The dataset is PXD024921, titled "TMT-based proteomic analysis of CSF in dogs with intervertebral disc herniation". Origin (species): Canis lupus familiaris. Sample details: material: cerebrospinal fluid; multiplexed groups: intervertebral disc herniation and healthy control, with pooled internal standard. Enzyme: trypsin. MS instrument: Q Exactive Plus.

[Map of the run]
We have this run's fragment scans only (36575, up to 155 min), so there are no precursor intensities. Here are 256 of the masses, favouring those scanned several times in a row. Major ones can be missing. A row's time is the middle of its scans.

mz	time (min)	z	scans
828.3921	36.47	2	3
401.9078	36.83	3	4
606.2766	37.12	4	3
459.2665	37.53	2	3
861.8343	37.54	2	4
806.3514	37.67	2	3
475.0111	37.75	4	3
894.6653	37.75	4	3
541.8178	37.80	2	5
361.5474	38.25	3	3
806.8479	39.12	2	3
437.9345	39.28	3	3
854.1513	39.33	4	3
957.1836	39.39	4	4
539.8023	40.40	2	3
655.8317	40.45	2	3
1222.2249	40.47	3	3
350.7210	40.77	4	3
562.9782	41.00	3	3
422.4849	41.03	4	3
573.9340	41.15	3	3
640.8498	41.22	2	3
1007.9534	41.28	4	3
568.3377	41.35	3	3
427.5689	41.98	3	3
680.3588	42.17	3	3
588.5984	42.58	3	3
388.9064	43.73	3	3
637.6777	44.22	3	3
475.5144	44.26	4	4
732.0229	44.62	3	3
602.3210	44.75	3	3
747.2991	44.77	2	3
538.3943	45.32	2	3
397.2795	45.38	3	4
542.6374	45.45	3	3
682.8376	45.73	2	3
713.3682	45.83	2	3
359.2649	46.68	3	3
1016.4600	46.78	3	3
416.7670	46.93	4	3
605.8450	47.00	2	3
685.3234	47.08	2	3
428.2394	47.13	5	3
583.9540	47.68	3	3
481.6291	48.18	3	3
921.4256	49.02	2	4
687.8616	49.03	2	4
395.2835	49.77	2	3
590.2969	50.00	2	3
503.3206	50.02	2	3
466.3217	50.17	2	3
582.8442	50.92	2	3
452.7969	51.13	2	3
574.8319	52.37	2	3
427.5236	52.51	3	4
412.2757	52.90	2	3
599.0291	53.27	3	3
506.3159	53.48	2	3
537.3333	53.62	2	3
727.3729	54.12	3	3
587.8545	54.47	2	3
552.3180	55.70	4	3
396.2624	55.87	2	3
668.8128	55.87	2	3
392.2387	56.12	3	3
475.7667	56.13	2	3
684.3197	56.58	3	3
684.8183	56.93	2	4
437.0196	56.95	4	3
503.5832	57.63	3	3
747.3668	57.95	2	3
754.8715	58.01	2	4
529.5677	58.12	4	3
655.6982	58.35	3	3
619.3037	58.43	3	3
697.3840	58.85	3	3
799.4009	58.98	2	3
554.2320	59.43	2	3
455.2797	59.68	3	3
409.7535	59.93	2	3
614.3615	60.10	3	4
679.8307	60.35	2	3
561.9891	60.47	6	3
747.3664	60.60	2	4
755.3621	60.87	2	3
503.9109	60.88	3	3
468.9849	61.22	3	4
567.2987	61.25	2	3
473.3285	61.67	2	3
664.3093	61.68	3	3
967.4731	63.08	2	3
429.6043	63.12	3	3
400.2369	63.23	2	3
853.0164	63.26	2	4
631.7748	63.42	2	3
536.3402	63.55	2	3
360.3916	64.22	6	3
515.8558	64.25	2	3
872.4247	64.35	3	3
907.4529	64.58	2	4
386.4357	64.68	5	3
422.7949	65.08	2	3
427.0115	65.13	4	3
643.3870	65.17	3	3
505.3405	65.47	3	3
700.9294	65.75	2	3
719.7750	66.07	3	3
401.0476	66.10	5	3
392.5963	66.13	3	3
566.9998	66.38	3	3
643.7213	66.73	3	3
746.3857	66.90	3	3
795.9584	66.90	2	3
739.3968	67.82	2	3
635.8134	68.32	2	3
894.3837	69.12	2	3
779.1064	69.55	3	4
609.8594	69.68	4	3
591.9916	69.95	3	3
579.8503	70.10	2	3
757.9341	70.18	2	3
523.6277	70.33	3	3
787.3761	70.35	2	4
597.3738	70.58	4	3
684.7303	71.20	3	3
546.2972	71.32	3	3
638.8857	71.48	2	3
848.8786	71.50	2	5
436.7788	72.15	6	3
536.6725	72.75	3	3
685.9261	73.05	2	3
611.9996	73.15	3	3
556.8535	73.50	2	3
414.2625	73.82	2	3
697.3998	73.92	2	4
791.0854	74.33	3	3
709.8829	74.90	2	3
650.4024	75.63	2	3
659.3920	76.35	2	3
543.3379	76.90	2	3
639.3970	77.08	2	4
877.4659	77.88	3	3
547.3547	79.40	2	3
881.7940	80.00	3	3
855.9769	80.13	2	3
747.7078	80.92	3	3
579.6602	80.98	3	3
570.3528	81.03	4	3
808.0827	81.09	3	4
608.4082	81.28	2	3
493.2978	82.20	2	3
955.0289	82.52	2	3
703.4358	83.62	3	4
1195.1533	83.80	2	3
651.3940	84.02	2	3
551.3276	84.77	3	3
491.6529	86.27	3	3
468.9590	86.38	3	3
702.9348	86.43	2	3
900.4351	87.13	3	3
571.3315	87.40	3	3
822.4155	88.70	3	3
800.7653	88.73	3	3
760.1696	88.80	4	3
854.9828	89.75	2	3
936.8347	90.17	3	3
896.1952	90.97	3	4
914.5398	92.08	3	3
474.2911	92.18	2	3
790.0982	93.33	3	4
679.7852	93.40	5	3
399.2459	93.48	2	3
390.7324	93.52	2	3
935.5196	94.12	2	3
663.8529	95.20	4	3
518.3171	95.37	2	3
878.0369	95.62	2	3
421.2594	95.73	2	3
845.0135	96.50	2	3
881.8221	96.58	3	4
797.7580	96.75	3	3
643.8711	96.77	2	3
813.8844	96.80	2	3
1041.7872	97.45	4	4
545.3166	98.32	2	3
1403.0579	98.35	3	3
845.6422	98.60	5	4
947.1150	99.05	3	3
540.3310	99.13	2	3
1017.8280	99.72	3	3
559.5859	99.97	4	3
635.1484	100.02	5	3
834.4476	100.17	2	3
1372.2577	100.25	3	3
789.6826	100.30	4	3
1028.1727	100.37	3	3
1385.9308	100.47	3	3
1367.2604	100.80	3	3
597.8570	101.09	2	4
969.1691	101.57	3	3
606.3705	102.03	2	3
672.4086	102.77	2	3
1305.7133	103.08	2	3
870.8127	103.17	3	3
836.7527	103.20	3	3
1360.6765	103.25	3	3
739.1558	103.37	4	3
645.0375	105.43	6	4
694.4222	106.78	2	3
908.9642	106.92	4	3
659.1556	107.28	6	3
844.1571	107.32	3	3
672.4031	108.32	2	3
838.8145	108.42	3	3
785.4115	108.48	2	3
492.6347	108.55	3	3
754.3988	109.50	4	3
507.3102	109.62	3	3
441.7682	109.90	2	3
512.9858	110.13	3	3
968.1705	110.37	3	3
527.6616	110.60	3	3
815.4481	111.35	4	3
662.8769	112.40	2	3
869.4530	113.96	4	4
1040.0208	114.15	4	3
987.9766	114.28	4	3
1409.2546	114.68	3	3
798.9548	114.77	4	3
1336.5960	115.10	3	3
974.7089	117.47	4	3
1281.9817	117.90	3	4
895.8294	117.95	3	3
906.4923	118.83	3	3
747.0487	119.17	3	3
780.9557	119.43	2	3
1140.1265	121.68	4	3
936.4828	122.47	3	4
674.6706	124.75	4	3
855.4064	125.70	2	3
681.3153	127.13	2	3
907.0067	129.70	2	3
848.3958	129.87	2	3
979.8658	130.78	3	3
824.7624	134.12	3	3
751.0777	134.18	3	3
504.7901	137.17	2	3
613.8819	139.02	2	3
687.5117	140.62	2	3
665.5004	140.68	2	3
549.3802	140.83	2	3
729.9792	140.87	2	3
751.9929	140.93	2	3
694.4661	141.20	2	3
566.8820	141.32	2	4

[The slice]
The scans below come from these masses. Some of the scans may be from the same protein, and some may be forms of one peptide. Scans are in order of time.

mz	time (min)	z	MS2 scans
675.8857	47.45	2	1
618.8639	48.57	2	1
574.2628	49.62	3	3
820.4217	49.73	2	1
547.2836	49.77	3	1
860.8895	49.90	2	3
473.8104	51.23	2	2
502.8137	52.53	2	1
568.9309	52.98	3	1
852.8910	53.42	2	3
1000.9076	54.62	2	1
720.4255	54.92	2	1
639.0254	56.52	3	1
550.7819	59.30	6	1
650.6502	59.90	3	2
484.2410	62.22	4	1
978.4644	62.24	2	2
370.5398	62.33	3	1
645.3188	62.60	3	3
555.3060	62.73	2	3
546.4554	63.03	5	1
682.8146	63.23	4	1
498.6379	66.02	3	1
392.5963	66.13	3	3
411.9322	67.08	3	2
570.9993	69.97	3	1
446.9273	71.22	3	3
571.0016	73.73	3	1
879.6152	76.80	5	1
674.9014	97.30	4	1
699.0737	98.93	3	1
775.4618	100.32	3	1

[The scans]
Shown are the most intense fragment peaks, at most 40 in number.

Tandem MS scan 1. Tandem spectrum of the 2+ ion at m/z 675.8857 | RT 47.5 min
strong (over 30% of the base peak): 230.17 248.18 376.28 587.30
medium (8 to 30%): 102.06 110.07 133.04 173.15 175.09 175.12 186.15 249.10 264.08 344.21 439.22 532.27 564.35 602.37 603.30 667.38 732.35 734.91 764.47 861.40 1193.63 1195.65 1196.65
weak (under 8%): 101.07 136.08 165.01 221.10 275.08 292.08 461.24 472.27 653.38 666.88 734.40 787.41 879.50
Best candidate: (tmt)-NQDSISTK(tmt), probability 0.98
From: Albumin (ALB, P49822)
Peak identities:
imm Q 101.07
cleaved tag 230.17
b1 344.21
y1 376.28
b2 472.27
b3 587.30
p-H2O++ 666.88
p-NH3++ 667.38
y5 764.47
b5 787.41
y6 879.50

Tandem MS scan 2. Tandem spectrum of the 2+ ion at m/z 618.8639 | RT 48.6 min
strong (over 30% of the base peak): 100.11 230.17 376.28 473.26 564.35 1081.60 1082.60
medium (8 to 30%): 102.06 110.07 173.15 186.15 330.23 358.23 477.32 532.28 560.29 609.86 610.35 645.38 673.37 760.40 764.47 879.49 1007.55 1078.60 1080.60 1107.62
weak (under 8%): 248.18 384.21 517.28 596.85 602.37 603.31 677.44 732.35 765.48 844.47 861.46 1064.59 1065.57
Against scan 1, the neutral mass is about 114.04 Da lighter. Shared peaks include scan 1's y1, y5 and y6. Moved by the same mass: scan 1's b2 to 358.23 (b1 here), b3 to 473.26 (b2 here), b5 to 673.37 (b4 here).
Best candidate: (tmt)-QDSISTK(tmt), probability 0.99
From: Albumin (ALB, P49822)
Peak identities:
cleaved tag 230.17
a1 330.23
b1 358.23
y1 376.28
b2 473.26
y2 477.32
b3 560.29
y3 564.35
p-H2O++ 609.86
p-NH3++ 610.35
a4 645.38
b4 673.37
y4 677.44
b5 760.40
y5 764.47
y6 879.49

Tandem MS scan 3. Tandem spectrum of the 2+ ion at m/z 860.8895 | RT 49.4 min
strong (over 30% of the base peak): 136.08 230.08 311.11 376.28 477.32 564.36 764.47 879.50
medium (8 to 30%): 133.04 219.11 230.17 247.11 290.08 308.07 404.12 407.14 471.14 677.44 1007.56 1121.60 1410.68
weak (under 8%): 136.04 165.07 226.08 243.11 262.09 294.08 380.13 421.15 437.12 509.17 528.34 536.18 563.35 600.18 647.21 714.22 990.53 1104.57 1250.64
Against scan 1, this peptide measures about 370.01 Da heavier. The peaks in common include scan 1's y1, y5 and y6. Shifted by that mass: scan 1's b1 to 714.22 (b5 here).
Best candidate: YM(ox)C(cam)ENQDSISTK(tmt), probability 0.99
From: Albumin (ALB, P49822)
Peak identities:
imm C(cam) 133.04
imm Y 136.08
cleaved tag 230.17
int. NQ 243.11
b2-CH4SO 247.11
int. C(cam)E-CO 262.09
int. C(cam)E 290.08
int. M(ox)C(cam) 308.07
b2 311.11
y1 376.28
int. C(cam)EN 404.12
b3-CH4SO 407.14
int. M(ox)C(cam)E 437.12
b3 471.14
y2 477.32
b4-CH4SO 536.18
y3 564.36
b4 600.18
y4 677.44
b5 714.22
y5 764.47
y6 879.50
y7-NH3 990.53
y7 1007.56
y8-NH3 1104.57
y8 1121.60
y9 1250.64
y10 1410.68

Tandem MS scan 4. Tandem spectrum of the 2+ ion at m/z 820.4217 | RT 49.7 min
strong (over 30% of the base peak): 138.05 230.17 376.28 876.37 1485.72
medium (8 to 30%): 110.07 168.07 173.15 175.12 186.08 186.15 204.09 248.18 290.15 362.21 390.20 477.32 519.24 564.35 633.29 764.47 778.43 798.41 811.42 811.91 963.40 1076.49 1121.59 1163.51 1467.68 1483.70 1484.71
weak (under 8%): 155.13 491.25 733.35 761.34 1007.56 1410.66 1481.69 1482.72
Relative to scan 1, this peptide measures about 289.07 Da heavier. The peaks in common include scan 1's y1 and y5. Shifted by that mass: scan 1's b1 to 633.29 (b3 here), b2 to 761.34 (b4 here), b3 to 876.37 (b5 here), b5 to 1076.49 (b7 here).
Best candidate: (tmt)-C(cam)ENQDSISTK(tmt), probability 0.99
From: Albumin (ALB, P49822)
Peak identities:
cleaved tag 230.17
a1 362.21
y1 376.28
b1 390.20
y2 477.32
a2 491.25
b2 519.24
y3 564.35
b3 633.29
a4 733.35
b4 761.34
y5 764.47
p-H2O++ 811.42
p-NH3++ 811.91
b5 876.37
b6 963.40
y7 1007.56
b7 1076.49
y8 1121.59
b8 1163.51

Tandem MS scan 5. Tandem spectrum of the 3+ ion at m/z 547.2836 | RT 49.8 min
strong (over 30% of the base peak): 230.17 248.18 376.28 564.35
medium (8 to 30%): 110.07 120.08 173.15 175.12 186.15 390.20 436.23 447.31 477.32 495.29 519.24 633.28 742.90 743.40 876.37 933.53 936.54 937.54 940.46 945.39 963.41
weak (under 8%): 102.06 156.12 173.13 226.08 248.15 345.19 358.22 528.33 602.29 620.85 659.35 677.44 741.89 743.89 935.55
The same neutral mass as scan 4, in a different charge state and at about the same time. Recurring here: that scan's b1, b2, b3, b5, b6, y1, y2 and y3.
Best candidate: (tmt)-C(cam)ENQDSISTK(tmt), probability 0.99
From: Albumin (ALB, P49822)
Peak identities:
imm E 102.06
cleaved tag 230.17
y1 376.28
b1 390.20
y2 477.32
b2 519.24
y3 564.35
b3 633.28
y4 677.44
b5 876.37
b6-H2O 945.39
b6 963.41

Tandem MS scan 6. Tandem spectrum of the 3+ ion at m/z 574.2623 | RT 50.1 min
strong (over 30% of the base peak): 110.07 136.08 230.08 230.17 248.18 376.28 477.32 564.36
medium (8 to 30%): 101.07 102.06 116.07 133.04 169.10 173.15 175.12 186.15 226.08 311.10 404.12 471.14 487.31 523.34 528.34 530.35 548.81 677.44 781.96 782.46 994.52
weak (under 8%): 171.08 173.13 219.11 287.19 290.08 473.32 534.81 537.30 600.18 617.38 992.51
The same neutral mass as scan 3, in a different charge state. Shared peaks include scan 3's b2, b3, b4, y1, y2, y3 and y4.
Best candidate: YM(ox)C(cam)ENQDSISTK(tmt), probability 0.99
From: Albumin (ALB, P49822)
Peak identities:
imm Q 101.07
imm E 102.06
imm C(cam) 133.04
imm Y 136.08
cleaved tag 230.17
b2 311.10
y1 376.28
int. C(cam)EN 404.12
b3 471.14
y2 477.32
y3 564.36
b4 600.18
y4 677.44

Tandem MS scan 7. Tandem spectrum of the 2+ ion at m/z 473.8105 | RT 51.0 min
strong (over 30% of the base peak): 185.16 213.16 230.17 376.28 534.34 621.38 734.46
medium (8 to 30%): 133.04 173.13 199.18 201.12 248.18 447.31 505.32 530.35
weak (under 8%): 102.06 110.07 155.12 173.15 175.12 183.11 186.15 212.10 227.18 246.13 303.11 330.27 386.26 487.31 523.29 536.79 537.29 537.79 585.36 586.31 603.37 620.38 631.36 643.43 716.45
Best candidate: VLLSSAK(tmt), probability 0.99
From: Albumin (ALB, P49822)
Peak identities:
int. LS-CO 173.13
int. LS-H2O 183.11
a2 185.16
int. LL-CO 199.18
int. LS 201.12
b2 213.16
int. LL 227.18
cleaved tag 230.17
y1 376.28
y2 447.31
y3 534.34
y4-H2O 603.37
y4 621.38
y5-H2O 716.45
y5 734.46

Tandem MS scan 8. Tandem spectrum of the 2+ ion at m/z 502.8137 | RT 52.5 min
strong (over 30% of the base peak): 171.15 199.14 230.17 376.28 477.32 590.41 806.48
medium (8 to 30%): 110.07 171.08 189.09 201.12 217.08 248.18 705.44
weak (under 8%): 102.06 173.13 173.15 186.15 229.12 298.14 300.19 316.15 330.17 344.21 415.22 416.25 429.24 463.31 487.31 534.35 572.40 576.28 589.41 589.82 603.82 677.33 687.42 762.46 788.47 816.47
Best candidate: VVTDLTK(tmt), probability 0.98
From: Albumin (ALB, P49822)
Peak identities:
a2 171.15
int. VT-CO 173.13
int. TD-CO 189.09
b2 199.14
int. VT 201.12
int. TD 217.08
int. DL 229.12
cleaved tag 230.17
int. VTD-H2O 298.14
b3 300.19
int. VTD 316.15
int. TDL 330.17
y4-H2O++ 344.21
y1 376.28
b4 415.22
int. VTDL 429.24
y2 477.32
y3-H2O 572.40
y3 590.41
y4-H2O 687.42
y4 705.44
y5-H2O 788.47
y5 806.48

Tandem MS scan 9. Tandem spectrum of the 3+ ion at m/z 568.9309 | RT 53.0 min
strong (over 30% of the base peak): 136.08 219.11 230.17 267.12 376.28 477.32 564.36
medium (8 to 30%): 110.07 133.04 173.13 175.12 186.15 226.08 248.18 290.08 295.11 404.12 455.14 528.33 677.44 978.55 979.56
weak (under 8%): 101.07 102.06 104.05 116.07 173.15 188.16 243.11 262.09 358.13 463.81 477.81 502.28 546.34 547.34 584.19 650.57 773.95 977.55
Compared with scan 3, the neutral mass is about 15.99 Da lighter. Recurring here: that scan's y1, y2, y3 and y4. Shifted by that mass: scan 3's b2 to 295.11, b3 to 455.14, b4 to 584.19.
Best candidate: YMC(cam)ENQDSISTK(tmt), probability 0.99
From: Albumin (ALB, P49822)
Peak identities:
imm Q 101.07
imm E 102.06
imm M 104.05
imm C(cam) 133.04
imm Y 136.08
cleaved tag 230.17
int. NQ 243.11
int. C(cam)E-CO 262.09
a2 267.12
int. C(cam)E 290.08
b2 295.11
int. NQD 358.13
y1 376.28
int. C(cam)EN 404.12
b3 455.14
y2 477.32
y3-H2O 546.34
y3 564.36
b4 584.19
y4 677.44

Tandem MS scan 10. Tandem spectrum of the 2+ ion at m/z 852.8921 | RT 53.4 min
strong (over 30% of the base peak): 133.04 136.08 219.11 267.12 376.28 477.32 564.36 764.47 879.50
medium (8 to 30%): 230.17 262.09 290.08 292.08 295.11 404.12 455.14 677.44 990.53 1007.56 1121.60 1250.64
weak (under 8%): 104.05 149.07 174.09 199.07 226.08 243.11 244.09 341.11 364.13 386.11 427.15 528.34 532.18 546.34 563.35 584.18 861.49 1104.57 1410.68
The same neutral mass as scan 9, in a different charge state and at about the same time. The peaks in common include that scan's b2, b3, b4, y1, y2, y3 and y4.
Best candidate: YMC(cam)ENQDSISTK(tmt), probability 0.99
From: Albumin (ALB, P49822)
Peak identities:
imm M 104.05
imm C(cam) 133.04
imm Y 136.08
int. EN-H2O 226.08
cleaved tag 230.17
int. NQ 243.11
int. EN 244.09
int. C(cam)E-CO 262.09
a2 267.12
int. C(cam)E 290.08
int. MC(cam) 292.08
b2 295.11
y1 376.28
int. C(cam)EN-H2O 386.11
int. C(cam)EN 404.12
a3 427.15
b3 455.14
y2 477.32
int. C(cam)ENQ 532.18
y3-H2O 546.34
y3 564.36
b4 584.18
y4 677.44
y5 764.47
y6-H2O 861.49
y6 879.50
y7-NH3 990.53
y7 1007.56
y8-NH3 1104.57
y8 1121.60
y9 1250.64
y10 1410.68

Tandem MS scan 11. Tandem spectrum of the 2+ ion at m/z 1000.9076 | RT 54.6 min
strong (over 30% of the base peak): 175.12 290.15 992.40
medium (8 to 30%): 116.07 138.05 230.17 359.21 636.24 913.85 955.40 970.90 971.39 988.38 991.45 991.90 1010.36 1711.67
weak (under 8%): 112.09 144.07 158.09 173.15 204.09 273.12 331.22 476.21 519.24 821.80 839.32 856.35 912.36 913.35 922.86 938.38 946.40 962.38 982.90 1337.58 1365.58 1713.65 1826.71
Best candidate: (tmt)-EC(cam)C(cam)HGDLLEC(cam)ADDR, carrying a sodium ion in place of a proton (+21.982 Da) at an undetermined site, probability 0.90
From: Albumin (ALB, P49822)
Peak identities:
imm R-NH3 112.09
y1-NH3 158.09
y1 175.12
cleaved tag 230.17
y2-NH3 273.12
y2 290.15
a1 331.22
b1 359.21
y4 476.21
b2 519.24
y5 636.24
y13++ 821.80
b12++ 856.35
b13++ 913.85
b6 988.38
p-H2O++ 991.90
p-NH3++ 992.40
a9 1337.58
b9 1365.58
b12 1711.67
b13 1826.71

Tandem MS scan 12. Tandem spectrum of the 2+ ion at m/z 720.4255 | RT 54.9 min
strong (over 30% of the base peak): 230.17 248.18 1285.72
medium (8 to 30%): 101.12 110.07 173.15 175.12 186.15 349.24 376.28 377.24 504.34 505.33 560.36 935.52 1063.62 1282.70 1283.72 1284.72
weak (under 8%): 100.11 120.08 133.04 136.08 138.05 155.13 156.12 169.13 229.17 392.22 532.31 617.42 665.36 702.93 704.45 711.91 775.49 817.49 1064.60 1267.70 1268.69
Best candidate: FK(tmt)C(cam)ASLQK(tmt), probability 0.99
From: Albumin (ALB, P49822)
Peak identities:
imm F 120.08
imm C(cam) 133.04
cleaved tag 230.17
y1 376.28
y2 504.34
b2 505.33
y3 617.42
b3 665.36
y4 704.45
p-NH3++ 711.91
y5 775.49
y6 935.52

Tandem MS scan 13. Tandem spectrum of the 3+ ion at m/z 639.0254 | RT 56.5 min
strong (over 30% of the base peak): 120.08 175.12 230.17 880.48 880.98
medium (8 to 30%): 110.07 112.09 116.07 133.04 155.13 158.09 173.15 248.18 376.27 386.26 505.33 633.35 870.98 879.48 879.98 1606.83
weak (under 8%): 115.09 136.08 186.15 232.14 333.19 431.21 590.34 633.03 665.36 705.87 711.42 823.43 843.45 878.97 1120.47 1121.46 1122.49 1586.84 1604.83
Best candidate: FK(tmt)C(cam)ASLQK(tmt)FGDR, probability 0.99
From: Albumin (ALB, P49822)
Peak identities:
imm R-NH3 112.09
imm F 120.08
imm C(cam) 133.04
y1-NH3 158.09
y1 175.12
cleaved tag 230.17
b3++ 333.19
b2 505.33
y8++ 590.34
p-H2O+++ 633.03
p-NH3+++ 633.35
b3 665.36
y10++ 705.87
b8++ 711.42
b5 823.43
b11++ 870.98

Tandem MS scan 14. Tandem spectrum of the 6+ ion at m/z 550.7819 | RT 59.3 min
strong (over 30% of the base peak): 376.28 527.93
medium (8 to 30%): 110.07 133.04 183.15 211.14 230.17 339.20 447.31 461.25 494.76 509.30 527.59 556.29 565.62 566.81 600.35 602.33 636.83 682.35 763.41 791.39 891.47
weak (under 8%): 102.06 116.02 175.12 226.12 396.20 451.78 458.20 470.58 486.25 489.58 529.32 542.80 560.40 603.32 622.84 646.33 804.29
Best candidate: (tmt)-VHK(tmt)EC(cam)C(cam)HGDLLEC(cam)ADDRADLAK(tmt), probability 0.99
From: Albumin (ALB, P49822)
Peak identities:
imm E 102.06
imm H 110.07
imm C(cam) 133.04
cleaved tag 230.17
y1 376.28
y2 447.31
y6++ 451.78
int. ADDR 458.20
b7+++ 470.58
b8+++ 489.58
y7++ 509.30
b9+++ 527.93
y3 560.40
b10+++ 565.62
y8++ 566.81
y9++ 602.33
b11+++ 603.32
b6++ 636.83
b12+++ 646.33
y10++ 682.35
b9++ 791.39

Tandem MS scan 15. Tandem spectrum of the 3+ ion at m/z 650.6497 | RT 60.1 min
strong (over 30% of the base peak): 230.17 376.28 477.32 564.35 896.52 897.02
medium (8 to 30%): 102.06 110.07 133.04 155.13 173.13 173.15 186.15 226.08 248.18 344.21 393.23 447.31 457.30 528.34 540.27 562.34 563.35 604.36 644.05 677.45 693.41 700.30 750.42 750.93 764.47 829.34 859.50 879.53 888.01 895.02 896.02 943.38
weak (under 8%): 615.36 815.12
Relative to scan 6, this peptide measures about 229.16 Da heavier. The peaks in common include scan 6's y1, y2 and y3. Moved by the same mass: scan 6's b2 to 540.27, b3 to 700.30, b4 to 829.34.
Best candidate: (tmt)-YM(ox)C(cam)ENQDSISTK(tmt), probability 0.99
From: Albumin (ALB, P49822)
Peak identities:
imm E 102.06
imm C(cam) 133.04
cleaved tag 230.17
y1 376.28
b1 393.23
y2 477.32
b2 540.27
y3 564.35
b3 700.30
y5 764.47
b4 829.34
b5 943.38

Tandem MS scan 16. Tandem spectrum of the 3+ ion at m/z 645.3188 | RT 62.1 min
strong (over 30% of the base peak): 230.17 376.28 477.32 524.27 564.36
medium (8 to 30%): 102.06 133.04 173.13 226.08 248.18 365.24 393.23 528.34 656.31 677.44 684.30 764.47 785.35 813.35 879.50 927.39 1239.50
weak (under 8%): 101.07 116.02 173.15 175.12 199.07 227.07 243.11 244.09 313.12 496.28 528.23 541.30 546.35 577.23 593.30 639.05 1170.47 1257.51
Compared with scan 9, the neutral mass is about 229.16 Da heavier. Shared peaks include that scan's y1, y2, y3 and y4. Moved by the same mass: that scan's b2 to 524.27, b3 to 684.30, b4 to 813.35.
Best candidate: (tmt)-YMC(cam)ENQDSISTK(tmt), probability 0.99
From: Albumin (ALB, P49822)
Peak identities:
int. EN-H2O 226.08
cleaved tag 230.17
int. NQ 243.11
int. EN 244.09
a1 365.24
y1 376.28
b1 393.23
y2 477.32
a2 496.28
b2 524.27
y3-H2O 546.35
y3 564.36
a3 656.31
y4 677.44
b3 684.30
y5 764.47
a4 785.35
b4 813.35
y6 879.50
b5 927.39
b7 1170.47
b8-H2O 1239.50
b8 1257.51

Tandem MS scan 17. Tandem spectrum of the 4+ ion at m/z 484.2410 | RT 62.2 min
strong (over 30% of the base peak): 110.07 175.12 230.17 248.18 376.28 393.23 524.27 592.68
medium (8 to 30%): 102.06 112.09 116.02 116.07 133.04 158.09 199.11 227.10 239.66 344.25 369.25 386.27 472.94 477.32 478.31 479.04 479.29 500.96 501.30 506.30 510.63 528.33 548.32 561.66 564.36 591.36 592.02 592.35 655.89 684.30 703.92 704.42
The same neutral mass as scan 16, at another charge and at about the same time. Shared peaks include scan 16's b1, b2, b3, y1, y2 and y3.
Best candidate: (tmt)-YMC(cam)ENQDSISTK(tmt), probability 0.99
From: Albumin (ALB, P49822)
Peak identities:
imm E 102.06
imm C(cam) 133.04
cleaved tag 230.17
y1 376.28
b1 393.23
y2 477.32
b2 524.27
y3 564.36
b3 684.30

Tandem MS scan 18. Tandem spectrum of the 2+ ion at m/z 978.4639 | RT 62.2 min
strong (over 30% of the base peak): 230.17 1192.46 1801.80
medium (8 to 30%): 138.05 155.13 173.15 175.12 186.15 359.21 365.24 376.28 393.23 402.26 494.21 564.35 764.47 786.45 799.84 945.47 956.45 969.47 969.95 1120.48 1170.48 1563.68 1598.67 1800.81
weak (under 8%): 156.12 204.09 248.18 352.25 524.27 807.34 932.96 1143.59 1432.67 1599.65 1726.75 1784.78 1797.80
Compared with scan 17, this peptide measures about 21.98 Da heavier. The peaks in common include that scan's b1, b2, y1 and y3.
Best candidate: (tmt)-YMC(cam)ENQDSISTK(tmt), carrying a sodium ion in place of a proton (+21.982 Da) at an undetermined site, probability 0.90
From: Albumin (ALB, P49822)
Peak identities:
cleaved tag 230.17
a1 365.24
y1 376.28
b1 393.23
b2 524.27
y3 564.35
y5 764.47
p-H2O++ 969.47
p-NH3++ 969.95
y8 1143.59
b7 1192.46
y10 1432.67
y11 1563.68

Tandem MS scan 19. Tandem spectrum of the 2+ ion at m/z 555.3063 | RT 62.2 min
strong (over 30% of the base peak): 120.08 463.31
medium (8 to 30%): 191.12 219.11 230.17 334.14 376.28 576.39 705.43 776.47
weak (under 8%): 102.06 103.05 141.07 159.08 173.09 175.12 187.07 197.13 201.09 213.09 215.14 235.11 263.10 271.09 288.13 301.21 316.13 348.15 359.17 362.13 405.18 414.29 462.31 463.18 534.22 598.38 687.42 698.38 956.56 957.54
Best candidate: ADFAEISK(tmt), probability 0.99
From: Albumin (ALB, P49822)
Peak identities:
imm E 102.06
imm F 120.08
a2 159.08
int. AE-CO 173.09
b2 187.07
int. FA-CO 191.12
int. AE 201.09
int. FA 219.11
cleaved tag 230.17
int. DF-CO 235.11
int. DF 263.10
b3-H2O 316.13
b3 334.14
int. FAE 348.15
y1 376.28
b4 405.18
int. DFAE 463.18
y2 463.31
b5 534.22
y3 576.39
y4-H2O 687.42
y4 705.43
y5 776.47

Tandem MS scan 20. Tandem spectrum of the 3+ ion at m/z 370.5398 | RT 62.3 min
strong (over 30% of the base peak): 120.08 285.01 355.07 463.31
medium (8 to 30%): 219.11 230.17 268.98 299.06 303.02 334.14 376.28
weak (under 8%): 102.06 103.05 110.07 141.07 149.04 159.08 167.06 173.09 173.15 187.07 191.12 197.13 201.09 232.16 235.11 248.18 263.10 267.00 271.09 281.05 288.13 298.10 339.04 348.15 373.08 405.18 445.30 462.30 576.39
Same neutral mass as scan 19, at another charge and at about the same time. Shared peaks include that scan's b2, b3, b4, y1, y2 and y3.
Best candidate: ADFAEISK(tmt), probability 0.99
From: Albumin (ALB, P49822)
Peak identities:
imm E 102.06
imm F 120.08
a2 159.08
b2 187.07
cleaved tag 230.17
y2++ 232.16
b3 334.14
int. FAE 348.15
y1 376.28
b4 405.18
y2-H2O 445.30
y2 463.31
y3 576.39

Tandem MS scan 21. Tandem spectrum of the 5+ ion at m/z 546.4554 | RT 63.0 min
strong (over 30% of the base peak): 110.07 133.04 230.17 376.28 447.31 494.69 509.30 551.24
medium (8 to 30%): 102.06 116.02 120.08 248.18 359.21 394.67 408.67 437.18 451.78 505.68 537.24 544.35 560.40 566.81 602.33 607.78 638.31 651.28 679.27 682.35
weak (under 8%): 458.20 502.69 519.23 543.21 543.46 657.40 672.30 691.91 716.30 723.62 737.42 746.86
Compared with scan 14, the neutral mass is about 571.41 Da lighter. The peaks in common include scan 14's y1, y2, y3, y6++, y7++, y8++, y9++ and y10++. Shifted by that mass, divided by the ion's charge: that scan's b9++ to 505.68 (b6++ here).
Best candidate: (tmt)-EC(cam)C(cam)HGDLLEC(cam)ADDRADLAK(tmt) with a sodium ion in place of a proton (+21.982 Da) (unlocalised), probability 0.90
From: Albumin (ALB, P49822)
Peak identities:
imm E 102.06
imm H 110.07
imm C(cam) 133.04
cleaved tag 230.17
b1 359.21
y1 376.28
b4++ 408.67
b5++ 437.18
y2 447.31
y6++ 451.78
int. ADDR 458.20
b6++ 505.68
y7++ 509.30
y3 560.40
y8++ 566.81
y9++ 602.33
y15+++ 638.31
a3 651.28
b3 679.27
y10++ 682.35
b16+++ 723.62
y11++ 746.86

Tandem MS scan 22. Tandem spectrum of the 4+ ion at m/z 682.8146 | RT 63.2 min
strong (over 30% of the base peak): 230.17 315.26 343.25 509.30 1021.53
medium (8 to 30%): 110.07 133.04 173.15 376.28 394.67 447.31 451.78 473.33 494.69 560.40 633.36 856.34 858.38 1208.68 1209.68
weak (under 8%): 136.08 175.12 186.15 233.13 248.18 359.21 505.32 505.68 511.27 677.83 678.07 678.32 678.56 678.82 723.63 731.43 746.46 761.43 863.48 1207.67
Best candidate: (tmt)-EC(cam)C(cam)HGDLLEC(cam)ADDRADLAK(tmt) with a sodium ion in place of a proton (+21.982 Da) (unlocalised), probability 0.40; or another sequence or form, probability 0.60
From: Albumin (ALB, P49822), if the peptide is right
Peak identities:
imm H 110.07
imm C(cam) 133.04
cleaved tag 230.17
b1 359.21
y1 376.28
y2 447.31
y6++ 451.78
b6++ 494.69
y7++ 509.30
y3 560.40
p-H2O++++ 678.32
p-NH3++++ 678.56
p-NH3++++ iso1 678.82
b16+++ 723.63
y5 746.46
b12++ 856.34

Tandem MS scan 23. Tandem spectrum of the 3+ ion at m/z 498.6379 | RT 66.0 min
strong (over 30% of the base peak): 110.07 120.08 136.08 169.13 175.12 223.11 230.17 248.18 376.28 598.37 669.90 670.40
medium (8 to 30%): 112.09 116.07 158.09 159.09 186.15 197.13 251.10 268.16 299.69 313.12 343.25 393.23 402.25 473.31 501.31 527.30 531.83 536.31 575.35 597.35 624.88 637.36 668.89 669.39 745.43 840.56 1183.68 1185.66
Best candidate: (tmt)-AFK(tmt)AWSVAR, probability 0.99
From: Albumin (ALB, P49822)
Peak identities:
imm R-NH3 112.09
imm F 120.08
y1-NH3 158.09
imm W 159.09
y1 175.12
cleaved tag 230.17
b5++ 531.83
b6++ 575.35
y8++ 597.35
b7++ 624.88

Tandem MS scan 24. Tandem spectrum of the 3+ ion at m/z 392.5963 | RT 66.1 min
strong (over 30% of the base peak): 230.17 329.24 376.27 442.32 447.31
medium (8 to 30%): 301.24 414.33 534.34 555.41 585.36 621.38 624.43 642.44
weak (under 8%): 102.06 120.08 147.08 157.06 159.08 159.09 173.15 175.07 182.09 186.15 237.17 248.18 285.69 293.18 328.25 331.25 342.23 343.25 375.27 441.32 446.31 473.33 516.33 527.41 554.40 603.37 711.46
Against scan 7, this peptide measures about 229.16 Da heavier. Recurring here: that scan's y1, y2, y3 and y4. Shifted by that mass: scan 7's b2 to 442.32.
Best candidate: (tmt)-VLLSSAK(tmt), probability 0.99
From: Albumin (ALB, P49822)
Peak identities:
int. SS-CO 147.08
int. SS-H2O 157.06
int. SA 159.08
int. SS 175.07
cleaved tag 230.17
a1 301.24
b1 329.24
y1 376.27
a2 414.33
b2 442.32
y2 447.31
y3-H2O 516.33
a3 527.41
y3 534.34
b3 555.41
y4-H2O 603.37
y4 621.38
b4-H2O 624.43
b4 642.44
b5-H2O 711.46

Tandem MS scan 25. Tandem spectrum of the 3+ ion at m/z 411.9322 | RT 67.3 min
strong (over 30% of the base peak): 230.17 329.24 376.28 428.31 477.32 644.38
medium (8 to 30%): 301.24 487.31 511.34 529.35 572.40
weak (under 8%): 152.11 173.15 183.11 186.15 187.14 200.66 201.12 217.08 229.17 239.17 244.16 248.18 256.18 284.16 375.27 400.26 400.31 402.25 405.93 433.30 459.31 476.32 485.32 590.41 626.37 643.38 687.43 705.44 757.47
Relative to scan 8, this peptide measures about 229.16 Da heavier. Shared peaks include that scan's y1, y2, y3 and y4. Shifted by that mass: scan 8's b2 to 428.31, b3 to 529.35, b4 to 644.38.
Best candidate: (tmt)-VVTDLTK(tmt), probability 0.99
From: Albumin (ALB, P49822)
Peak identities:
int. VT-H2O 183.11
int. VT 201.12
int. TD 217.08
cleaved tag 230.17
y2++ 239.17
a1 301.24
b1 329.24
y1 376.28
a2 400.31
p-H2O+++ 405.93
b2 428.31
y2-H2O 459.31
y2 477.32
b3-H2O 511.34
b3 529.35
y3-H2O 572.40
y3 590.41
b4-H2O 626.37
b4 644.38
y4-H2O 687.43
y4 705.44
b5 757.47

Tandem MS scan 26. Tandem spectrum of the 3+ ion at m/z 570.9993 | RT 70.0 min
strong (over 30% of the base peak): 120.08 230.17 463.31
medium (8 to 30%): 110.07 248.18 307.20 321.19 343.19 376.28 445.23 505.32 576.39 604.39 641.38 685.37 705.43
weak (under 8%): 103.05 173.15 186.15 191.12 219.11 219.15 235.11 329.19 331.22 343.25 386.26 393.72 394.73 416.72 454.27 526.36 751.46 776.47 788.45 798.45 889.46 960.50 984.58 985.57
Relative to scan 19, the neutral mass is about 601.38 Da heavier. Shared peaks include scan 19's y1, y2, y3, y4 and y5. Shifted by that mass: scan 19's b2 to 788.45 (b5 here).
Best candidate: FPK(tmt)ADFAEISK(tmt), probability 0.99
From: Albumin (ALB, P49822)
Peak identities:
imm F 120.08
cleaved tag 230.17
y1 376.28
b5++ 394.73
y2 463.31
int. PK(tmt)A 526.36
y3 576.39
int. PK(tmt)AD 641.38
y4 705.43
y5 776.47
b5 788.45

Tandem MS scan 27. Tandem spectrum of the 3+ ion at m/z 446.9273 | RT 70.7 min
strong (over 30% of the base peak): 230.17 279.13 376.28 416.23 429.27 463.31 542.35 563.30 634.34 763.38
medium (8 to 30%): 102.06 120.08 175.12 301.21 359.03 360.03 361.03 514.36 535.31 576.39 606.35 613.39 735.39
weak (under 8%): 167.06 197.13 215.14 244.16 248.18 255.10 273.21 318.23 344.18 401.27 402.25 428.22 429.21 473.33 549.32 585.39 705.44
Against scan 19, this peptide measures about 229.16 Da heavier. Shared peaks include that scan's y1, y2, y3 and y4. Moved by the same mass: that scan's b2 to 416.23, b3 to 563.30, b4 to 634.34, b5 to 763.38.
Best candidate: (tmt)-ADFAEISK(tmt), probability 0.99
From: Albumin (ALB, P49822)
Peak identities:
imm E 102.06
imm F 120.08
cleaved tag 230.17
a1 273.21
b1 301.21
y1 376.28
b2 416.23
y2 463.31
a3 535.31
b3 563.30
y3 576.39
a4 606.35
b4 634.34
y4 705.44
a5 735.39
b5 763.38

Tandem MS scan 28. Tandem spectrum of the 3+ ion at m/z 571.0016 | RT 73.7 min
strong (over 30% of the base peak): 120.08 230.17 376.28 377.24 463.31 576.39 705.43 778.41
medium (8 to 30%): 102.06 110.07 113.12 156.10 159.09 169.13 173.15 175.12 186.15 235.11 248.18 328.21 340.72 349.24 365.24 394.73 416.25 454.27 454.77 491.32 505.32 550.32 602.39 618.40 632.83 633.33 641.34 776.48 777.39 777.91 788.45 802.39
Same precursor as scan 26, but 4 min later. Recurring here: scan 26's b5, b5++, y1, y2, y3 and y4.
Best candidate: FPK(tmt)ADFAEISK(tmt), probability 0.99
From: Albumin (ALB, P49822)
Peak identities:
imm E 102.06
imm F 120.08
cleaved tag 230.17
b4-H2O++ 328.21
y1 376.28
b5++ 394.73
y2 463.31
y3 576.39
b3 602.39
y4 705.43
b5 788.45

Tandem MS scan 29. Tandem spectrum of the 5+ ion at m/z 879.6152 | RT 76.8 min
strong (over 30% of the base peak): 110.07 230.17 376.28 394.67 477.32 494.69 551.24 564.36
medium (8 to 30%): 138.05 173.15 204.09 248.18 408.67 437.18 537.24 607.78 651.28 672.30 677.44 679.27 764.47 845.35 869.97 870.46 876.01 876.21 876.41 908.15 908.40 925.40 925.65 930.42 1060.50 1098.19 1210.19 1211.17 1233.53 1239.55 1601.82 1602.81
Best candidate: (tmt)-EC(cam)C(cam)HGDLLEC(cam)ADDRADLAK(tmt)YMC(cam)ENQDSISTK(tmt) selected as M+2, probability 0.85; or another sequence or form, probability 0.15
From: Albumin (ALB, P49822)
Peak identities:
imm H 110.07
cleaved tag 230.17
y1 376.28
b4++ 408.67
b5++ 437.18
y2 477.32
b6++ 494.69
b7++ 551.24
y3 564.36
b8++ 607.78
a3 651.28
b9++ 672.30
y4 677.44
b3 679.27
y5 764.47
b12++ 845.35
b26+++ 1210.19

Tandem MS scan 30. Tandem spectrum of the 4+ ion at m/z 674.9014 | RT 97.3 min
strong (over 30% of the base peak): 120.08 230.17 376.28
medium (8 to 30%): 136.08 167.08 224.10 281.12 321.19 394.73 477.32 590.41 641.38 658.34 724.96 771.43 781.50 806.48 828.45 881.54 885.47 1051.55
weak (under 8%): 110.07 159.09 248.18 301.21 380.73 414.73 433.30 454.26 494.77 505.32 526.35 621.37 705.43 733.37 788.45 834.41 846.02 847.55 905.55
Against scan 28, the neutral mass is about 985.59 Da heavier. Shared peaks include scan 28's b5, b5++ and y1.
Best candidate: FPK(tmt)ADFAEISK(tmt)VVTDLTK(tmt), probability 0.99
From: Albumin (ALB, P49822)
Peak identities:
imm F 120.08
cleaved tag 230.17
y1 376.28
b5++ 394.73
y2 477.32
int. PK(tmt)A 526.35
y3 590.41
int. PK(tmt)AD 641.38
y4 705.43
y9++ 724.96
b5-NH3 771.43
y10++ 781.50
b5 788.45
y5 806.48
y11++ 846.02
y12++ 881.54
y6 905.55

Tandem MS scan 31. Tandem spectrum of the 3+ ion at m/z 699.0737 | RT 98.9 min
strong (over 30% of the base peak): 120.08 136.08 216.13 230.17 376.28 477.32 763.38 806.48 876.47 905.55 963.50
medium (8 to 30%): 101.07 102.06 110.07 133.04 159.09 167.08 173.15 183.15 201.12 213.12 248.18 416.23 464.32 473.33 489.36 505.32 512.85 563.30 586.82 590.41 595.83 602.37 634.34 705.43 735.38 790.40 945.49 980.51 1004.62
Compared with scan 30, this peptide measures about 601.38 Da lighter. The peaks in common include scan 30's y1, y2, y3, y4, y5 and y6.
Best candidate: ADFAEISK(tmt)VVTDLTK(tmt), probability 0.99
From: Albumin (ALB, P49822)
Peak identities:
imm E 102.06
imm F 120.08
int. IS 201.12
cleaved tag 230.17
y1 376.28
y2 477.32
b9-H2O++ 586.82
y3 590.41
b9++ 595.83
y4 705.43
y5 806.48
y6 905.55
y7 1004.62

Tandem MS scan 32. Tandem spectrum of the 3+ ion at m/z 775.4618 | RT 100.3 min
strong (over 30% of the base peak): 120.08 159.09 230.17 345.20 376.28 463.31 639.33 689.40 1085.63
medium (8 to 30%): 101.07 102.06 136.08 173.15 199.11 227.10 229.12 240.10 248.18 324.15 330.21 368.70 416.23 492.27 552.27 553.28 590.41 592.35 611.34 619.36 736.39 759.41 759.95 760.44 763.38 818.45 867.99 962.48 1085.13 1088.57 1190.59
Against scan 30, this peptide measures about 372.21 Da lighter. Recurring here: scan 30's y1 and y3. Shifted by that mass: that scan's b5 to 416.23 (b2 here).
Best candidate: (tmt)-ADFAEISK(tmt)VVTDLTK(tmt), probability 0.90
From: Albumin (ALB, P49822)
Peak identities:
imm E 102.06
imm F 120.08
cleaved tag 230.17
y1 376.28
b2 416.23
y3 590.41
b10++ 759.95
b5 763.38
b12++ 867.99

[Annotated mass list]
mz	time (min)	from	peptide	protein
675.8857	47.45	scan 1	(tmt)-NQDSISTK(tmt)	ALB
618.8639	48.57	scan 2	(tmt)-QDSISTK(tmt)	ALB
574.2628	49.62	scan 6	YM(ox)C(cam)ENQDSISTK(tmt)	ALB
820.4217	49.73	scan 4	(tmt)-C(cam)ENQDSISTK(tmt)	ALB
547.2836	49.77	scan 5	(tmt)-C(cam)ENQDSISTK(tmt)	ALB
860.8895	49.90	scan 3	YM(ox)C(cam)ENQDSISTK(tmt)	ALB
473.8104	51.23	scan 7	VLLSSAK(tmt)	ALB
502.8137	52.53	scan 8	VVTDLTK(tmt)	ALB
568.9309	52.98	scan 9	YMC(cam)ENQDSISTK(tmt)	ALB
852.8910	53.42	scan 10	YMC(cam)ENQDSISTK(tmt)	ALB
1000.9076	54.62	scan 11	(tmt)-EC(cam)C(cam)HGDLLEC(cam)ADDR, carrying a sodium ion in place of a proton (+21.982 Da) at an undetermined site	ALB
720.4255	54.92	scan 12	FK(tmt)C(cam)ASLQK(tmt)	ALB
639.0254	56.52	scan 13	FK(tmt)C(cam)ASLQK(tmt)FGDR	ALB
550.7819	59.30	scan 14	(tmt)-VHK(tmt)EC(cam)C(cam)HGDLLEC(cam)ADDRADLAK(tmt)	ALB
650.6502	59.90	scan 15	(tmt)-YM(ox)C(cam)ENQDSISTK(tmt)	ALB
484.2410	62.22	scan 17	(tmt)-YMC(cam)ENQDSISTK(tmt)	ALB
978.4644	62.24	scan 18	(tmt)-YMC(cam)ENQDSISTK(tmt) + a sodium ion in place of a proton (+21.982 Da) (site open)	ALB
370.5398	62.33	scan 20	ADFAEISK(tmt)	ALB
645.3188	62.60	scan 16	(tmt)-YMC(cam)ENQDSISTK(tmt)	ALB
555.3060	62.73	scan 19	ADFAEISK(tmt)	ALB
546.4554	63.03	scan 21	(tmt)-EC(cam)C(cam)HGDLLEC(cam)ADDRADLAK(tmt) with a sodium ion in place of a proton (+21.982 Da); the site is not settled	ALB
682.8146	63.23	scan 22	(tmt)-EC(cam)C(cam)HGDLLEC(cam)ADDRADLAK(tmt) with a sodium ion in place of a proton (+21.982 Da); the site is not settled (only a guess)	ALB, if the peptide is right
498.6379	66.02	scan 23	(tmt)-AFK(tmt)AWSVAR	ALB
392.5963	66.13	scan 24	(tmt)-VLLSSAK(tmt)	ALB
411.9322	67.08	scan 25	(tmt)-VVTDLTK(tmt)	ALB
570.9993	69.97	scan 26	FPK(tmt)ADFAEISK(tmt)	ALB
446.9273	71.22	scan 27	(tmt)-ADFAEISK(tmt)	ALB
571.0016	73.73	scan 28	FPK(tmt)ADFAEISK(tmt)	ALB
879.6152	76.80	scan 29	(tmt)-EC(cam)C(cam)HGDLLEC(cam)ADDRADLAK(tmt)YMC(cam)ENQDSISTK(tmt) selected as M+2	ALB
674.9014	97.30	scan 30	FPK(tmt)ADFAEISK(tmt)VVTDLTK(tmt)	ALB
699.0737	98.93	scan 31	ADFAEISK(tmt)VVTDLTK(tmt)	ALB
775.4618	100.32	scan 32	(tmt)-ADFAEISK(tmt)VVTDLTK(tmt)	ALB

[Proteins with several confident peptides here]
- Scans 1, 2, 3, 4, 5, 6, 7, 8, 9, 10, 11, 12, 13, 14, 15, 16, 17, 18, 19, 20, 21, 23, 24, 25, 26, 27, 28, 29, 30, 31 and 32: 17 peptides of Albumin (ALB, P49822). These scans cover residues 213-219, 222-242 and 247-298 of its 608 residues. Scan 22 may belong here too.